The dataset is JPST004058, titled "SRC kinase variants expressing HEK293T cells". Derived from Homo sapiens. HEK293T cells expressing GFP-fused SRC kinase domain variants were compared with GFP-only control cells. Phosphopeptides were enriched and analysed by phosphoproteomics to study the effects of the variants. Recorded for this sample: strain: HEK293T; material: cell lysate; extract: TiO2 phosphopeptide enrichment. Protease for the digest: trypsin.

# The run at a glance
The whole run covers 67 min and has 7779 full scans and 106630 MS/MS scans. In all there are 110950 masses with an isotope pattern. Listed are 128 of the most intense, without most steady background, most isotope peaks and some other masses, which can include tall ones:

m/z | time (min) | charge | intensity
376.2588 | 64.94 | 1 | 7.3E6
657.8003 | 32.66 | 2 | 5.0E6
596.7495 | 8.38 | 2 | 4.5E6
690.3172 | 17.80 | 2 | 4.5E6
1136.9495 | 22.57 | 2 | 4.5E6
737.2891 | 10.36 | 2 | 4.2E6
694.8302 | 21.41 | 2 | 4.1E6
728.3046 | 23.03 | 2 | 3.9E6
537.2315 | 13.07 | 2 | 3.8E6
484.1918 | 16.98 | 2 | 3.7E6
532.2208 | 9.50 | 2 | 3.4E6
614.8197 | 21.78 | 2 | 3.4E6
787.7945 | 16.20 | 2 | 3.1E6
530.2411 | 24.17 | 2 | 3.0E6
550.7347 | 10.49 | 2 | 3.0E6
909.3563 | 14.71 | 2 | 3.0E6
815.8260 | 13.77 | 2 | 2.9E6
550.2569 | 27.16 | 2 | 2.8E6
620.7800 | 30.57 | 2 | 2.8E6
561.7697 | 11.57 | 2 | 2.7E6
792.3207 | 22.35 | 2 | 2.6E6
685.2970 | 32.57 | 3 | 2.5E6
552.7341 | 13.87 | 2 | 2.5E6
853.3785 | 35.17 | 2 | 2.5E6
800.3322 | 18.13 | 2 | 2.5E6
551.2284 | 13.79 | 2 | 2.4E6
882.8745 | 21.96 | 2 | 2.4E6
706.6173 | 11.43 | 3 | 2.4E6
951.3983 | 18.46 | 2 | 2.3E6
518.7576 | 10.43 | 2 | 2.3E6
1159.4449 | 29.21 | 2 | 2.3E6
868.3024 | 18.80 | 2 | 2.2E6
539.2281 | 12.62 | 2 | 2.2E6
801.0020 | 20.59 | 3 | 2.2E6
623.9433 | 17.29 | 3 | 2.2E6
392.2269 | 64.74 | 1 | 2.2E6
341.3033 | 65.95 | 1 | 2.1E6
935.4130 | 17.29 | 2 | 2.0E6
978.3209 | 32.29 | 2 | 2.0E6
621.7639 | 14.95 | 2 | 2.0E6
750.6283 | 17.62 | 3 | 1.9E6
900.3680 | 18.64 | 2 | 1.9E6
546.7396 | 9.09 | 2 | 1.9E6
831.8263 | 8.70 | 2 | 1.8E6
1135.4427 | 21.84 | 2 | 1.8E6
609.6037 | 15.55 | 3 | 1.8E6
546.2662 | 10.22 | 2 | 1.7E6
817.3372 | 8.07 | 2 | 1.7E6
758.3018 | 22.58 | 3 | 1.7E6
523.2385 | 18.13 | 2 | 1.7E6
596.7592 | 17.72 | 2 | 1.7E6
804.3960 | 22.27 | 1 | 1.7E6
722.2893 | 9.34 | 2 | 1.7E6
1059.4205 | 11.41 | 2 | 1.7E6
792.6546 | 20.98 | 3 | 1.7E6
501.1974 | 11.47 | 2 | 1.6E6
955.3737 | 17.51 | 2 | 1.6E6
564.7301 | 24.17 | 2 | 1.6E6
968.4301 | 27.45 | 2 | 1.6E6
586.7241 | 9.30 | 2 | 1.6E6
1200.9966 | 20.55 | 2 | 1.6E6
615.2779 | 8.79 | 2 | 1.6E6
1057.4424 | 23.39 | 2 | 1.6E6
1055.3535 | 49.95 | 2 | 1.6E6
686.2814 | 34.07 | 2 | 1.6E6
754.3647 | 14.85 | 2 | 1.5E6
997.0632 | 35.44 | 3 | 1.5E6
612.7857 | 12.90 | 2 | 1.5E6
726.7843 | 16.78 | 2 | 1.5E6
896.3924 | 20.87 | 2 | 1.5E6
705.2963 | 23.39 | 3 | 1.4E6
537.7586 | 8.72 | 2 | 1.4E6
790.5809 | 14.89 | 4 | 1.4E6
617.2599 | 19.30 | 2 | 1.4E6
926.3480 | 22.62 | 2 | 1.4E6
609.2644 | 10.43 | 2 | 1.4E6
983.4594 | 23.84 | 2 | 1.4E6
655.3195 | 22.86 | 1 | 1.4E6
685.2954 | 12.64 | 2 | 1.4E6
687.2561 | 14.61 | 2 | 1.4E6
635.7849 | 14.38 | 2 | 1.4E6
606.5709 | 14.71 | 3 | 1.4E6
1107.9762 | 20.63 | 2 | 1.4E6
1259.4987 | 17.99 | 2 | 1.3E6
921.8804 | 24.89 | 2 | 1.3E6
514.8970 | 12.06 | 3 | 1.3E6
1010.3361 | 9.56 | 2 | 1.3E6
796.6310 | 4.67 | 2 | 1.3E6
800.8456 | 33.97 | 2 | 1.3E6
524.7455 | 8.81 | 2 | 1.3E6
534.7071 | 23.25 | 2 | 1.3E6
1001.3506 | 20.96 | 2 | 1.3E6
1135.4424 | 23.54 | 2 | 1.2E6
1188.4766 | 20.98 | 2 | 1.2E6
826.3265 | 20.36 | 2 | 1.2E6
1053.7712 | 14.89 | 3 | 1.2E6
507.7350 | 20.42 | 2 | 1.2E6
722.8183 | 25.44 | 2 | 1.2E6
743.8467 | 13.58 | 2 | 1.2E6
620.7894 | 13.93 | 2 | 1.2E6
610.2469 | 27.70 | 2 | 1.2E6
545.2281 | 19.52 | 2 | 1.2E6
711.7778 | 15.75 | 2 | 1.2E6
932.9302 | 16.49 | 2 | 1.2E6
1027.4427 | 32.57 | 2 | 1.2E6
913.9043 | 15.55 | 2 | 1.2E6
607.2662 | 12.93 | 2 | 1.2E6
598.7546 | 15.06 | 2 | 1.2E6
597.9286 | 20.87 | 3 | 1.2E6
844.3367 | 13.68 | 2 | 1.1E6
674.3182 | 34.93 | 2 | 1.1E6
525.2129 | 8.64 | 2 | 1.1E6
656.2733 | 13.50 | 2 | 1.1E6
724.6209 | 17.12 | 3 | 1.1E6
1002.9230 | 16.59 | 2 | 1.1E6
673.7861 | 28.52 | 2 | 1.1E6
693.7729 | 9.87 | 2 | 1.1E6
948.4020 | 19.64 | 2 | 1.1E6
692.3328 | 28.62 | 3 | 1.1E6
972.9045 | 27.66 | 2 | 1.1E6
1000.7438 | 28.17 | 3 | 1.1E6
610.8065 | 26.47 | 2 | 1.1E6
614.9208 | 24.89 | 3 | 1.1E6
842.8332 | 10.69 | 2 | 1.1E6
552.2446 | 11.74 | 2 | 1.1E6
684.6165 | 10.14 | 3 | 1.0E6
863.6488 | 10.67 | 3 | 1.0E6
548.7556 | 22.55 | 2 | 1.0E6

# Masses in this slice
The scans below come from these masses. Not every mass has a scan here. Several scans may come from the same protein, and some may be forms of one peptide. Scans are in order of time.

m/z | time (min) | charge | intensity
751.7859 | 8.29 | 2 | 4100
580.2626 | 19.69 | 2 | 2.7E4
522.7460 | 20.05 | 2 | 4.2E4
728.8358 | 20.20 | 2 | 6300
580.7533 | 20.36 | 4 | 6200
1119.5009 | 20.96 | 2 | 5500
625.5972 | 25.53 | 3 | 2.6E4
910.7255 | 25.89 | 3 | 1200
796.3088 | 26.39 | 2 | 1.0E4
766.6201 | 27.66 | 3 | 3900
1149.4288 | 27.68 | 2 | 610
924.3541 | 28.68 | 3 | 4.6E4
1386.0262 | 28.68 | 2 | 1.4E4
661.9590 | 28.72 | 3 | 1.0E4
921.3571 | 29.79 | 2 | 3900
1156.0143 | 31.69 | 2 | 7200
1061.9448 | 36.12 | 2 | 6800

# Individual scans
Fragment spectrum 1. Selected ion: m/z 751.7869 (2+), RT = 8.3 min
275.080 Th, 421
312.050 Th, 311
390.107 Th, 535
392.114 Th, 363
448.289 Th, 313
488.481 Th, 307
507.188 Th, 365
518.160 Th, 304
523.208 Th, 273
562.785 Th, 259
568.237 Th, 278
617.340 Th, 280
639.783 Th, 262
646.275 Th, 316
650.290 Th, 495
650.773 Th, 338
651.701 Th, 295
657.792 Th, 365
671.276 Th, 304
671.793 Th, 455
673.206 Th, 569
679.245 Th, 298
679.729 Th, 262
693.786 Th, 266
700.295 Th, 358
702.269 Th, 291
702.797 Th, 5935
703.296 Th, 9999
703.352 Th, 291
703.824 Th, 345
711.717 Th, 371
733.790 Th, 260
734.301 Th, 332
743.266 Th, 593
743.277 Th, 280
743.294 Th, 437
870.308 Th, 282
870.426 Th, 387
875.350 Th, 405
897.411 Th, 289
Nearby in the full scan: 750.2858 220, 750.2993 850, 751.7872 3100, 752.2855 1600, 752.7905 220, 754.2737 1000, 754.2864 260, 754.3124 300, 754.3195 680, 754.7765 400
Candidates:
1. NC[Carbamidomethyl]DQVGRDS[Phospho]EDK, 0.90
From: Peregrin (BRPF1, P55201)
Explained peaks: 673.206 -> y5, 275.080 -> b2, 390.107 -> b3, 518.160 -> b4, 702.797 -> p-H3PO4(2+), 743.266 -> p-NH3(2+), 703.296 -> p-H3PO4(2+)+i

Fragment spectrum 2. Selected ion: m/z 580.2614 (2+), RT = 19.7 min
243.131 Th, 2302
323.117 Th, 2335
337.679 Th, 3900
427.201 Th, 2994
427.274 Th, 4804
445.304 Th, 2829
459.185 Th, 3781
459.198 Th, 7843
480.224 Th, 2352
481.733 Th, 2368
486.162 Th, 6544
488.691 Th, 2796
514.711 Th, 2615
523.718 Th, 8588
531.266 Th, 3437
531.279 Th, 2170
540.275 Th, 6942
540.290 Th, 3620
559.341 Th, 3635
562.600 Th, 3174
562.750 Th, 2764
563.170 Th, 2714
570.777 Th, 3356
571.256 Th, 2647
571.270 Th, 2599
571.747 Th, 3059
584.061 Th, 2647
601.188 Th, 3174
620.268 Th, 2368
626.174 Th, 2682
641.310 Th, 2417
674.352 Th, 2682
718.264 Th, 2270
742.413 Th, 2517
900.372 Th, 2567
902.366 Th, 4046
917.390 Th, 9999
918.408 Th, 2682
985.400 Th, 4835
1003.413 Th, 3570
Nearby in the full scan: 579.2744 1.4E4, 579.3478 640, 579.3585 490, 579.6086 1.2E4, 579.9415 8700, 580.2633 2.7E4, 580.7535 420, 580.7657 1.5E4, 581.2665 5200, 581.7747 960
Candidates:
1. LEY[Phospho]DDLRR, 0.98
From: Desmoplakin (DSP, P15924)
Explained peaks: 559.341 -> y4, 674.352 -> y5, 337.679 -> y5(2+), 917.390 -> y6, 459.198 -> y6(2+), 523.718 -> y7(2+), 243.131 -> b2, 486.162 -> b3, 601.188 -> b4, 985.400 -> b7, 427.274 -> y3-NH3, 900.372 -> y6-NH3, 514.711 -> y7-H2O(2+), 531.279 -> p-H3PO4(2+), 571.256 -> p-H2O(2+), 571.747 -> p-NH3(2+)

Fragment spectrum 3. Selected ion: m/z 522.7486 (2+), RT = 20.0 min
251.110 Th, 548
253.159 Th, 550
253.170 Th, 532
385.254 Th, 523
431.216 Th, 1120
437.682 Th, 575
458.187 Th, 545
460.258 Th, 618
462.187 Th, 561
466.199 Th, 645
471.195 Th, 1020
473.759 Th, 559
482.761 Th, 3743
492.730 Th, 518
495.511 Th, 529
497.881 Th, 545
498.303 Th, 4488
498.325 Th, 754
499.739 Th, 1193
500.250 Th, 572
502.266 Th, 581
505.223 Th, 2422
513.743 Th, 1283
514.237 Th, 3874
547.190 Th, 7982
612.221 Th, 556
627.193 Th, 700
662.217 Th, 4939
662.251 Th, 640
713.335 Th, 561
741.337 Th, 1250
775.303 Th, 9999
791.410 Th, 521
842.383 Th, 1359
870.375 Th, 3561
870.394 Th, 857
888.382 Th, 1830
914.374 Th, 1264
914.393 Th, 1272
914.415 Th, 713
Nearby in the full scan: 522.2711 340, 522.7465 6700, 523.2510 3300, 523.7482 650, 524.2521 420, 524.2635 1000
Candidates:
1. LRIDY[Phospho]ER, 0.99
From: Desmoplakin (DSP, P15924)
Explained peaks: 547.190 -> y3, 662.217 -> y4, 775.303 -> y5, 498.303 -> b4, 741.337 -> b5, 870.375 -> b6, 914.374 -> y6-NH3, 713.335 -> a5, 842.383 -> a6, 473.759 -> p-H3PO4(2+), 513.743 -> p-H2O(2+), 514.237 -> p-NH3(2+)

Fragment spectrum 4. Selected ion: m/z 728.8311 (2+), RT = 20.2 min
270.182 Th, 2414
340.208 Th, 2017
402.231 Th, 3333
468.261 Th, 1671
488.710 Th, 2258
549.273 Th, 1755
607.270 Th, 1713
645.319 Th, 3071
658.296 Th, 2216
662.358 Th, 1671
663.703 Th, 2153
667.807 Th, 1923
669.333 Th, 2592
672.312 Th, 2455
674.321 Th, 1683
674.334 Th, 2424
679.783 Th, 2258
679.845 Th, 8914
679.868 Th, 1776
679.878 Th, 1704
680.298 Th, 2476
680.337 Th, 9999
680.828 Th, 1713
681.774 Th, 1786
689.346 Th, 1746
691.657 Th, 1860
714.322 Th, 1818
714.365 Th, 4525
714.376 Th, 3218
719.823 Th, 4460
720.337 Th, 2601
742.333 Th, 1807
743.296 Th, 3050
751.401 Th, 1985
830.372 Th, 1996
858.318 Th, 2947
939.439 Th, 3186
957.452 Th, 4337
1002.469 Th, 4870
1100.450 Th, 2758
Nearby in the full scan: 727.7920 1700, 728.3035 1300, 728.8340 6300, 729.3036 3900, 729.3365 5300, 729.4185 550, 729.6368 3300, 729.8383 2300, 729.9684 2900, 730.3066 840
Candidates:
1. DKIELDSSS[Phospho]PASK, 0.70
2. DKIELDSS[Phospho]SPASK, 0.10
3. DKIELDS[Phospho]SSPASK, 0.05
These differ only in where the modification sits.
From: Cyclin-dependent kinase 2-interacting protein (CINP, Q9BW66)
Explained peaks (top candidate): 402.231 -> y4, 743.296 -> y7, 858.318 -> y8, 1100.450 -> y10, 607.270 -> y11(2+), 714.365 -> b6, 645.319 -> y7-H3PO4, 1002.469 -> y10-H3PO4, 957.452 -> b9-H3PO4, 679.845 -> p-H3PO4(2+), 719.823 -> p-H2O(2+)

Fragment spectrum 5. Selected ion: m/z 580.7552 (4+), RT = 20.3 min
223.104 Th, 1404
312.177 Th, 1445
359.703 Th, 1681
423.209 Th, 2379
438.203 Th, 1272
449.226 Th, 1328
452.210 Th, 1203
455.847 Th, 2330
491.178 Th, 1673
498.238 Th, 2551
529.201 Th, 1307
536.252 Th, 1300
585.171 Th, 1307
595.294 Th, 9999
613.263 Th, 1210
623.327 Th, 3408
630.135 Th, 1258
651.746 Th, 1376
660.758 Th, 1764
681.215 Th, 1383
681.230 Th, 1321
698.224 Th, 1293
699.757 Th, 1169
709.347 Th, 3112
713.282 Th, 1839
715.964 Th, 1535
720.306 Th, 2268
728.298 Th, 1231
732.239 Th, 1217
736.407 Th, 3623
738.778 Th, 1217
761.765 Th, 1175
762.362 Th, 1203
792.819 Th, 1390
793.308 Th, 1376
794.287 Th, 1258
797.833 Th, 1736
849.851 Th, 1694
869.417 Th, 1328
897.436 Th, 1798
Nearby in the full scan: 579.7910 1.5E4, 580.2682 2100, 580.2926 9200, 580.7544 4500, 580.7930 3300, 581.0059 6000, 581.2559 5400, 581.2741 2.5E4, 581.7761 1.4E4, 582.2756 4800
Candidates:
1. RHEVTIC[Carbamidomethyl]NY[Phospho]EASANPADHR, 0.55
2. RHEVTIC[Carbamidomethyl]NYEAS[Phospho]ANPADHR, 0.35
These differ only in where the modification sits.
From: PITH domain-containing protein 1 (PITHD1, Q9GZP4)
Explained peaks (top candidate): 312.177 -> y2, 498.238 -> y4, 595.294 -> y5, 423.209 -> b3, 623.327 -> b5, 736.407 -> b6, 715.964 -> b18(3+), 762.362 -> y7-H2O, 359.703 -> b6-H2O(2+)

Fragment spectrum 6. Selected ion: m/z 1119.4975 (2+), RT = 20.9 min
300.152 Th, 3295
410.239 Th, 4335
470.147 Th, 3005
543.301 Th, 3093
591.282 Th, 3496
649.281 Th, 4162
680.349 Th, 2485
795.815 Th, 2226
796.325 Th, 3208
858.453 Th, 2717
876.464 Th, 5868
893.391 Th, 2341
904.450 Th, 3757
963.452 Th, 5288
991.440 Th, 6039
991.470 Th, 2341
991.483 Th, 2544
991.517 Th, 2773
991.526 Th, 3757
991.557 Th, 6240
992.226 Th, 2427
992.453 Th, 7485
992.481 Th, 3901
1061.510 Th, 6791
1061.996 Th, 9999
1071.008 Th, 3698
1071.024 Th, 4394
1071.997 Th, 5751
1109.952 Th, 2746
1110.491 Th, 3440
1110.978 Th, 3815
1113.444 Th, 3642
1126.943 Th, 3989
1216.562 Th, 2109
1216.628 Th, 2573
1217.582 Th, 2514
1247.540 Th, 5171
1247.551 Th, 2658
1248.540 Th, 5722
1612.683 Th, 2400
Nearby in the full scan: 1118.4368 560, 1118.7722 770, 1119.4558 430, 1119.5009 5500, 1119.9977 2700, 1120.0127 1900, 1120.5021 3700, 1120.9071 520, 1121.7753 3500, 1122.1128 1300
Candidates:
1. VLQEASS[Phospho]PVPQETNSNTDNK, 0.20
2. VLQEAS[Phospho]SPVPQETNSNTDNK, 0.05
These differ only in where the modification sits.
From: Zinc finger homeobox protein 4 (ZFHX4, Q86UP3), if the peptide is right
Explained peaks (top candidate): 591.282 -> y5, 893.391 -> y8, 1247.551 -> y11, 991.440 -> b9, 1216.562 -> b11, 963.452 -> a9, 1110.491 -> p-H2O(2+), 1110.978 -> p-NH3(2+)

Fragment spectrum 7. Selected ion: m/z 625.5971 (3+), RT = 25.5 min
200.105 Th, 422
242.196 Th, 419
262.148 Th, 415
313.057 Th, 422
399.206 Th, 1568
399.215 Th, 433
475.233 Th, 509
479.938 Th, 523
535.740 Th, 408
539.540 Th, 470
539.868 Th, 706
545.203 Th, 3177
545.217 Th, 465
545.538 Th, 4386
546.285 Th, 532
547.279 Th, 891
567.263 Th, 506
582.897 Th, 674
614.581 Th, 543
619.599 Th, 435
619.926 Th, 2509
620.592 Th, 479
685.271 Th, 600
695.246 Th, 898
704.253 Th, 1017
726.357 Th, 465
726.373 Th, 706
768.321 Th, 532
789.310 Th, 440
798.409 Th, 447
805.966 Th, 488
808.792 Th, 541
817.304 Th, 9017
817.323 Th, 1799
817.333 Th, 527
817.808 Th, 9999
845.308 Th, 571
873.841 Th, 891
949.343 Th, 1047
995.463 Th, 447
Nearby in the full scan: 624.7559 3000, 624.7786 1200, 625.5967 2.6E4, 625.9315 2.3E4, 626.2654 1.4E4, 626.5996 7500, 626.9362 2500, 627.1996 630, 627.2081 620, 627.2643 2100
Candidates:
1. KLPEEEAEC[Carbamidomethyl]Y[Phospho]FHSR, 0.99
From: Pyridoxine-5'-phosphate oxidase (PNPO, Q9NVS9)
Explained peaks: 262.148 -> y2, 399.206 -> y3, 200.105 -> y3(2+), 546.285 -> y4, 789.310 -> y5, 949.343 -> y6, 704.253 -> y10(2+), 817.304 -> y12(2+), 545.203 -> y12(3+), 873.841 -> y13(2+), 582.897 -> y13(3+), 726.373 -> b6, 695.246 -> y10-H2O(2+), 808.792 -> y12-NH3(2+), 619.599 -> p-H2O(3+), 619.926 -> p-NH3(3+), 685.271 -> internal-PEEEAE, 545.538 -> y12(3+)+i, 817.808 -> y12(2+)+i

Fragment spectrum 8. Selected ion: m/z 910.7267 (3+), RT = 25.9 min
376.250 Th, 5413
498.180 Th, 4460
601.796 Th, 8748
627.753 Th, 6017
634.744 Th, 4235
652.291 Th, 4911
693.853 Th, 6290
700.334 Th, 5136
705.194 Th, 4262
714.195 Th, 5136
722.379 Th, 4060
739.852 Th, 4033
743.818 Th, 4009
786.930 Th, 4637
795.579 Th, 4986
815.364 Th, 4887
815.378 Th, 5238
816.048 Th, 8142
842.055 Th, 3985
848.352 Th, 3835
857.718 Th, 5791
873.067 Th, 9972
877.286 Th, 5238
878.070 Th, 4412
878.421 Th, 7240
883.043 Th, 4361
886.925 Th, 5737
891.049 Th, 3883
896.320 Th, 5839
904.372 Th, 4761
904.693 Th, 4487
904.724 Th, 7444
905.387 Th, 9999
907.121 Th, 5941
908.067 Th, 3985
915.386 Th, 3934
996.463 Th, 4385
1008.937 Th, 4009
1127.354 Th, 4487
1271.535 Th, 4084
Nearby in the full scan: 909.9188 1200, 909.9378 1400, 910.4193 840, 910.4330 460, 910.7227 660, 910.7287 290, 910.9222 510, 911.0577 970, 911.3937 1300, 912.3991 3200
Candidates:
1. STSEEQS[Phospho]EEAEGAIKPTAVAEDDEK, 0.30
2. S[Phospho]TSEEQSEEAEGAIKPTAVAEDDEK, 0.15
3. STS[Phospho]EEQSEEAEGAIKPTAVAEDDEK, 0.10
These differ only in where the modification sits.
From: a variant or close relative of Zinc finger homeobox protein 4 (ZFHX4, Q86UP3), if the peptide is right
Explained peaks (top candidate): 601.796 -> y11(2+), 693.853 -> y13(2+), 886.925 -> y17(2+), 1271.535 -> y23(2+), 878.421 -> y17-NH3(2+), 878.070 -> p-H3PO4(3+), 904.724 -> p-H2O(3+)

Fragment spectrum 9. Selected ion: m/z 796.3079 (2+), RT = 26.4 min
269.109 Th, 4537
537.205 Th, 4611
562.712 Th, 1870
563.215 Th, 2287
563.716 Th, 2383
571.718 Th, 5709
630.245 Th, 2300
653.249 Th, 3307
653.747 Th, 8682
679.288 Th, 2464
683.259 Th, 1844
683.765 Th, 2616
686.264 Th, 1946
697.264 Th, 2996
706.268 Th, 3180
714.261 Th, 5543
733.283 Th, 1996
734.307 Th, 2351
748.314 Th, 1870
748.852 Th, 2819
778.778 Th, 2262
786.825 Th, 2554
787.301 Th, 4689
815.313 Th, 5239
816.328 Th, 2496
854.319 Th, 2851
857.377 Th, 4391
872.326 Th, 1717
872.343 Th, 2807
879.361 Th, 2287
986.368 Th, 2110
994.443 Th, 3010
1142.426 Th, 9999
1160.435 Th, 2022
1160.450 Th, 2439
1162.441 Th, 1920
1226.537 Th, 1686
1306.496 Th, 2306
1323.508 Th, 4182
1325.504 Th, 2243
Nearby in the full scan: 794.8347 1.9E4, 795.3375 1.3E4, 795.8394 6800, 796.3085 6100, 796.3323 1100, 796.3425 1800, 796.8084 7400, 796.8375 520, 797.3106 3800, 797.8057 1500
Candidates:
1. RGS[Phospho]FDATGNSSYSY, 0.98
From: Desmoplakin (DSP, P15924)
Explained peaks: 269.109 -> y2, 714.261 -> b6, 815.313 -> b7, 872.326 -> b8, 986.368 -> b9, 537.205 -> b10(2+), 1160.435 -> b11, 1323.508 -> b12, 854.319 -> b8-H2O, 1142.426 -> b11-H2O, 571.718 -> b11-H2O(2+), 1306.496 -> b12-NH3, 653.249 -> b12-H2O(2+), 653.747 -> b12-NH3(2+), 697.264 -> b13-NH3(2+), 686.264 -> a6, 787.301 -> p-H2O(2+)

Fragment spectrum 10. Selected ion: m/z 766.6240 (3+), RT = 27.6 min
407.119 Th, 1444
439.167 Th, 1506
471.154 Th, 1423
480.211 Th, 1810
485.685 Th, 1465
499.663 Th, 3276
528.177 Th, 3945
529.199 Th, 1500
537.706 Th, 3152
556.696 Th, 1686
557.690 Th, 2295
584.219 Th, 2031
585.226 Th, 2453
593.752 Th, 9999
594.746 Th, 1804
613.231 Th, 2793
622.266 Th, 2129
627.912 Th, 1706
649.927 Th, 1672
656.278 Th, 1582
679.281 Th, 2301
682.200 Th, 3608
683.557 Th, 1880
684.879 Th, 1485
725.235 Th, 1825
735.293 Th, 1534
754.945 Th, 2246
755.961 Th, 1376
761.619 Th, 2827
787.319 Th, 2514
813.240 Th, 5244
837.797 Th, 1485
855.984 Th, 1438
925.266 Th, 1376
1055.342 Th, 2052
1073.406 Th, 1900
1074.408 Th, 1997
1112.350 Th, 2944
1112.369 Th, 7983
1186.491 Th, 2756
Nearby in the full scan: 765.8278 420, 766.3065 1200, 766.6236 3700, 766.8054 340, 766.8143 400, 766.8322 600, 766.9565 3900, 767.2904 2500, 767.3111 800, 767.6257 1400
Candidates:
1. HSMGPGGYGDNLGGGQMY[Phospho]S[Phospho]PR, 0.99
From: Pre-B-cell leukemia transcription factor 2 (PBX2, P40425)
Explained peaks: 439.167 -> y3, 682.200 -> y4, 813.240 -> y5, 407.119 -> y5(2+), 471.154 -> y6(2+), 499.663 -> y7(2+), 1055.342 -> y8, 528.177 -> y8(2+), 1112.369 -> y9, 556.696 -> y9(2+), 613.231 -> y10(2+), 837.797 -> y14(2+), 787.319 -> b8, 1073.406 -> b11, 1186.491 -> b12, 593.752 -> b12(2+), 622.266 -> b13(2+), 679.281 -> b15(2+), 584.219 -> y4-H3PO4, 585.226 -> b12-NH3(2+), 1074.408 -> b11+i

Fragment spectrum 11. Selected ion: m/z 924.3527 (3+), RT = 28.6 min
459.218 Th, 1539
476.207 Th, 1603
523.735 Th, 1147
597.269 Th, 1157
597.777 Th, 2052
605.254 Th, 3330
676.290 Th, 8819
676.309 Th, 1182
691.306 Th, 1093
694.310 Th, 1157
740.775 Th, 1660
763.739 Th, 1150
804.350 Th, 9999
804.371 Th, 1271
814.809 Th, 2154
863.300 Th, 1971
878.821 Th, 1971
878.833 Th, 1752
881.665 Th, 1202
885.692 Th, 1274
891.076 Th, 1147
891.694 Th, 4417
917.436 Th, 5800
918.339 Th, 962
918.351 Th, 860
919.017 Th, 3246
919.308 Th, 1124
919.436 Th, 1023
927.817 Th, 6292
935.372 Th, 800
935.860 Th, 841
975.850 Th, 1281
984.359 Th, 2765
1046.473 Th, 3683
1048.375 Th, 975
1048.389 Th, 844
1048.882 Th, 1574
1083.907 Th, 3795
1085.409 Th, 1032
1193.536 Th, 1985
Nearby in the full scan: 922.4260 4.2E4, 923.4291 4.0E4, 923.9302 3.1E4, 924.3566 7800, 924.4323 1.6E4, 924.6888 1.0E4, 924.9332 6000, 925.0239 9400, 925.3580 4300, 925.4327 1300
Candidates:
1. GAAS[Phospho]QARGS[Phospho]DSEDGEFEIQAEDDAR, 0.40
2. GAAS[Phospho]QARGSDS[Phospho]EDGEFEIQAEDDAR, 0.30
3. GAASQARGS[Phospho]DS[Phospho]EDGEFEIQAEDDAR, 0.20
These differ only in where the modification sits.
From: ATP-dependent RNA helicase DDX54 (DDX54, Q8TDD1)
Explained peaks (top candidate): 476.207 -> y4, 605.254 -> y5, 676.290 -> y6, 804.350 -> y7, 917.436 -> y8, 459.218 -> y8(2+), 1046.473 -> y9, 523.735 -> y9(2+), 1193.536 -> y10, 597.269 -> y10(2+), 881.665 -> y23(3+), 863.300 -> b16(2+), 927.817 -> b17(2+), 984.359 -> b18(2+), 1048.389 -> b19(2+), 1083.907 -> b20(2+), 740.775 -> b15-H3PO4(2+), 878.821 -> b17-H3PO4(2+), 919.308 -> b17-NH3(2+), 935.372 -> b18-H3PO4(2+), 975.850 -> b18-NH3(2+), 891.694 -> p-H3PO4(3+), 918.351 -> p-H2O(3+), 1048.882 -> b19(2+)+i

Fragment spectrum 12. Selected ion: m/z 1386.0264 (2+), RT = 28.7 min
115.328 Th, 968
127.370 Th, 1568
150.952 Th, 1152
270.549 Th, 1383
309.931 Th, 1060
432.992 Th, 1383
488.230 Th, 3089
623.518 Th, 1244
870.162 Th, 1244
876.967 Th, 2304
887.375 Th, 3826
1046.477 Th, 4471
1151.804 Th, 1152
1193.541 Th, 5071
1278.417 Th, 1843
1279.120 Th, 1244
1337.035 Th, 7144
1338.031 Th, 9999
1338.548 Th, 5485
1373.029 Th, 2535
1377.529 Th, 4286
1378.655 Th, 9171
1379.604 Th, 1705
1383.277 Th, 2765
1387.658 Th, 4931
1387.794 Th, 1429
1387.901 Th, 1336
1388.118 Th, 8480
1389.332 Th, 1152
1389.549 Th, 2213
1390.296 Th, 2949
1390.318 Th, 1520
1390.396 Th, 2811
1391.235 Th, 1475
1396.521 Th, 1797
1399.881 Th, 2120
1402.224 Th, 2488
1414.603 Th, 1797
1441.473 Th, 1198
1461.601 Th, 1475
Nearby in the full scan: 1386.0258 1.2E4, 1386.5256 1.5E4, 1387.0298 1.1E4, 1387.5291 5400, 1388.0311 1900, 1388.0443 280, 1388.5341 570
Candidates:
1. GAASQARGS[Phospho]DS[Phospho]EDGEFEIQAEDDAR, 0.25
2. GAAS[Phospho]QARGSDS[Phospho]EDGEFEIQAEDDAR, 0.20
3. GAAS[Phospho]QARGS[Phospho]DSEDGEFEIQAEDDAR, 0.15
These differ only in where the modification sits.
From: ATP-dependent RNA helicase DDX54 (DDX54, Q8TDD1), if the peptide is right
Explained peaks (top candidate): 1046.477 -> y9, 1193.541 -> y10, 1379.604 -> y12, 1337.035 -> p-H3PO4(2+), 1377.529 -> p-NH3(2+)

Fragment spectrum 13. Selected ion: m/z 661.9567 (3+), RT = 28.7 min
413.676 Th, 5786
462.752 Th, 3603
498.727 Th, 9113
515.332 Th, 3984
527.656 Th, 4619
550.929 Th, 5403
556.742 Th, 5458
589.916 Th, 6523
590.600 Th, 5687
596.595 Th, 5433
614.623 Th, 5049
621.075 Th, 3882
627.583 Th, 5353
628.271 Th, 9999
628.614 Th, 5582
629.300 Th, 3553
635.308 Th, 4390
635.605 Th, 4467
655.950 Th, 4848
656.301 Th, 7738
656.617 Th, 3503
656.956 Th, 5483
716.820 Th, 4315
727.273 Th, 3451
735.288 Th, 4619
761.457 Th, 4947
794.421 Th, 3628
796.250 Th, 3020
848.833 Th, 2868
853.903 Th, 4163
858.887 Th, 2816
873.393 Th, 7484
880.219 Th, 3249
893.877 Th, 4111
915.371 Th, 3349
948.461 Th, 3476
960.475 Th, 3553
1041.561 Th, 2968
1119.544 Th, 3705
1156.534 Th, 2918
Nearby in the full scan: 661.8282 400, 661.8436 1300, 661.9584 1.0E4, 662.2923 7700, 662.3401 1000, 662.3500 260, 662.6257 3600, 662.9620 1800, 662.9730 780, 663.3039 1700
Candidates:
1. T[Phospho]PTYREPVSDY[Phospho]QVLR, 0.70
2. TPTY[Phospho]REPVSDY[Phospho]QVLR, 0.10
These differ only in where the modification sits.
From: Transcription initiation factor TFIID subunit 8 (TAF8, Q7Z7C8)
Explained peaks (top candidate): 515.332 -> y4, 873.393 -> y6, 1156.534 -> y9, 848.833 -> b13(2+), 629.300 -> p-H3PO4(3+), 655.950 -> p-H2O(3+)

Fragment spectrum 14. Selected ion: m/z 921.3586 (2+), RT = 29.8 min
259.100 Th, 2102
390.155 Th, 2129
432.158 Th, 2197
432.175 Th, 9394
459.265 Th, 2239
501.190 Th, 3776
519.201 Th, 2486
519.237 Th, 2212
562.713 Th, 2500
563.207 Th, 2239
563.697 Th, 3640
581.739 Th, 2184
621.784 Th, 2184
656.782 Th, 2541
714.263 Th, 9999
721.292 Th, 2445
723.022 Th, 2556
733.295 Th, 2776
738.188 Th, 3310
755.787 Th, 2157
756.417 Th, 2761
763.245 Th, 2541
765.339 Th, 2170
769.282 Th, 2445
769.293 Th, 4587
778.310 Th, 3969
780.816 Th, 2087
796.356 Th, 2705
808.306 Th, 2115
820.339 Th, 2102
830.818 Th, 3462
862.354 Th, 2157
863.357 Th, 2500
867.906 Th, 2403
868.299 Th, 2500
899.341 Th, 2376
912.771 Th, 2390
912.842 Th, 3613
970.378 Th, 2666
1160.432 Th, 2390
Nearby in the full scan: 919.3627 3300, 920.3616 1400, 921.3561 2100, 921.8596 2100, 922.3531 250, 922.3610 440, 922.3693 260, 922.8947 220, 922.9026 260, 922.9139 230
Candidates:
1. RGS[Phospho]FDATGNSSYSYSY, 0.30
From: Desmoplakin (DSP, P15924), if the peptide is right
Explained peaks: 432.175 -> y3, 519.201 -> y4, 769.293 -> y6, 970.378 -> y8, 714.263 -> b6, 1160.432 -> b11, 830.818 -> b15(2+), 501.190 -> y4-H2O, 656.782 -> b13-H3PO4(2+), 778.310 -> b14-H2O(2+), 912.842 -> p-NH3(2+), 259.100 -> internal-GNS

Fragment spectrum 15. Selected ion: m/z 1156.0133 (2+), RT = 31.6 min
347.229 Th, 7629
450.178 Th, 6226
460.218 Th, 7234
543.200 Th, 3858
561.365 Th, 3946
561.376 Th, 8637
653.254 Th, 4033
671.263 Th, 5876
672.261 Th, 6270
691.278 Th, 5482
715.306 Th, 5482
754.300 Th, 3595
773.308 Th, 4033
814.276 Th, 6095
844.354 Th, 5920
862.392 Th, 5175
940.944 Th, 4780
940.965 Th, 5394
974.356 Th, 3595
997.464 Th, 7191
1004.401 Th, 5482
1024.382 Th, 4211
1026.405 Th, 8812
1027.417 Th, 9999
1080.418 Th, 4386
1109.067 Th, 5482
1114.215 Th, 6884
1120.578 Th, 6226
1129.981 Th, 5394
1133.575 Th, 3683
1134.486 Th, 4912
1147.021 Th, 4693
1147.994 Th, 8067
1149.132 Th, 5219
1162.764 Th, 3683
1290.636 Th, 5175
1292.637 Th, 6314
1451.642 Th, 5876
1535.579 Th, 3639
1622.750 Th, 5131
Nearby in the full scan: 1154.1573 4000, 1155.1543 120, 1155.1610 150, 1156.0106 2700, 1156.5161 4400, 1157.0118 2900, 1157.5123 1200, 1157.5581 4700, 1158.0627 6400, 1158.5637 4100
Candidates:
1. TSEDQQTAC[Carbamidomethyl]GTIY[Phospho]SQTLSIK, 0.65
2. TSEDQQTAC[Carbamidomethyl]GTIYS[Phospho]QTLSIK, 0.15
3. TSEDQQTAC[Carbamidomethyl]GT[Phospho]IYSQTLSIK, 0.10
These differ only in where the modification sits.
From: Mitotic checkpoint serine/threonine-protein kinase BUB1 beta (BUB1B, O60566)
Explained peaks (top candidate): 347.229 -> y3, 561.365 -> y5, 1290.636 -> y11, 1622.750 -> y14, 997.464 -> y17(2+), 1535.579 -> b13, 543.200 -> b5-H2O, 671.263 -> b6-H2O, 773.308 -> b7-NH3, 1147.021 -> p-H2O(2+)

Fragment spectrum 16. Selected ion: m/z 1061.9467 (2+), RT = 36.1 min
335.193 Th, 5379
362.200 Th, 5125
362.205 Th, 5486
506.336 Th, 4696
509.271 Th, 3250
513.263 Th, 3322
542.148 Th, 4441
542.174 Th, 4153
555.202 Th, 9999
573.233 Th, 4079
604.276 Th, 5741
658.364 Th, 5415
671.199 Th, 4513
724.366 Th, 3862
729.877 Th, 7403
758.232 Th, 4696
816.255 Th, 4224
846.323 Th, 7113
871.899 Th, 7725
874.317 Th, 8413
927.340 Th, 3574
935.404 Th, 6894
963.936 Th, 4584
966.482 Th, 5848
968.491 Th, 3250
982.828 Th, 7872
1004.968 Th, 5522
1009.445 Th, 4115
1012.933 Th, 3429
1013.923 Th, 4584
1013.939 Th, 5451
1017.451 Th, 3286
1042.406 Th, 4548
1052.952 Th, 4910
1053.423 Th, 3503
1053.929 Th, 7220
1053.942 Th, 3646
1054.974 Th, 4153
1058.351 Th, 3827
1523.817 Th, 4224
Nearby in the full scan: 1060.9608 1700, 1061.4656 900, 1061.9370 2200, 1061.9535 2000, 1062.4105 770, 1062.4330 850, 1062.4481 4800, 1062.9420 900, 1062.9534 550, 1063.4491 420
Candidates:
1. S[Phospho]SSAEESGQDVLENTFSQK, 0.35
2. SSS[Phospho]AEESGQDVLENTFSQK, 0.25
3. SS[Phospho]SAEESGQDVLENTFSQK, 0.15
4. SSSAEES[Phospho]GQDVLENTFSQK, 0.10
These differ only in where the modification sits.
From: Golgin subfamily B member 1 (GOLGB1, Q14789)
Explained peaks (top candidate): 362.205 -> y3, 509.271 -> y4, 724.366 -> y6, 966.482 -> y8, 542.148 -> b5, 671.199 -> b6, 758.232 -> b7, 1058.351 -> b10, 1052.952 -> p-H2O(2+), 1053.423 -> p-NH3(2+), 1053.929 -> p-NH3(2+)+i

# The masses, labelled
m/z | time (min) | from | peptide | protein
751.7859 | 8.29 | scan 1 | NC[Carbamidomethyl]DQVGRDS[Phospho]EDK | BRPF1
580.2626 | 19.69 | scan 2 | LEY[Phospho]DDLRR | DSP
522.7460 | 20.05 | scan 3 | LRIDY[Phospho]ER | DSP
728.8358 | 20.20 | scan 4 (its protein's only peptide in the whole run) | DKIELDSSS[Phospho]PASK (site uncertain) | CINP (rests on one peptide)
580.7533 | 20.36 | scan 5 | RHEVTIC[Carbamidomethyl]NY[Phospho]EASANPADHR (site uncertain) | PITHD1
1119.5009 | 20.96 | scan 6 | VLQEASS[Phospho]PVPQETNSNTDNK (only a guess) | ZFHX4, if the peptide is right
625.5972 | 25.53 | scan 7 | KLPEEEAEC[Carbamidomethyl]Y[Phospho]FHSR | PNPO
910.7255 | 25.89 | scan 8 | STSEEQS[Phospho]EEAEGAIKPTAVAEDDEK (only a guess) | a variant or close relative of ZFHX4, if the peptide is right
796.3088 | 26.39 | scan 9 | RGS[Phospho]FDATGNSSYSY | DSP
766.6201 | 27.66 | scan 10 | HSMGPGGYGDNLGGGQMY[Phospho]S[Phospho]PR | PBX2
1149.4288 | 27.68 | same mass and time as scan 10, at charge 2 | HSMGPGGYGDNLGGGQMY[Phospho]S[Phospho]PR | PBX2
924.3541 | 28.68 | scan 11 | GAAS[Phospho]QARGS[Phospho]DSEDGEFEIQAEDDAR (site uncertain) | DDX54
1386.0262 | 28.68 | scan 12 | GAASQARGS[Phospho]DS[Phospho]EDGEFEIQAEDDAR (only a guess) | DDX54, if the peptide is right
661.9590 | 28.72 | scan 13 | T[Phospho]PTYREPVSDY[Phospho]QVLR (site uncertain) | TAF8
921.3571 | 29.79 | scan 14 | RGS[Phospho]FDATGNSSYSYSY (only a guess) | DSP, if the peptide is right
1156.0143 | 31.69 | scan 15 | TSEDQQTAC[Carbamidomethyl]GTIY[Phospho]SQTLSIK (site uncertain) | BUB1B
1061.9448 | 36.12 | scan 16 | S[Phospho]SSAEESGQDVLENTFSQK (site uncertain) | GOLGB1

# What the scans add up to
- Scans 2, 3 and 9: 3 peptides of Desmoplakin (DSP, P15924). These scans cover residues 1538-1544, 1729-1736 and 2847-2860 of its 2871 residues. Scan 14 may belong here too.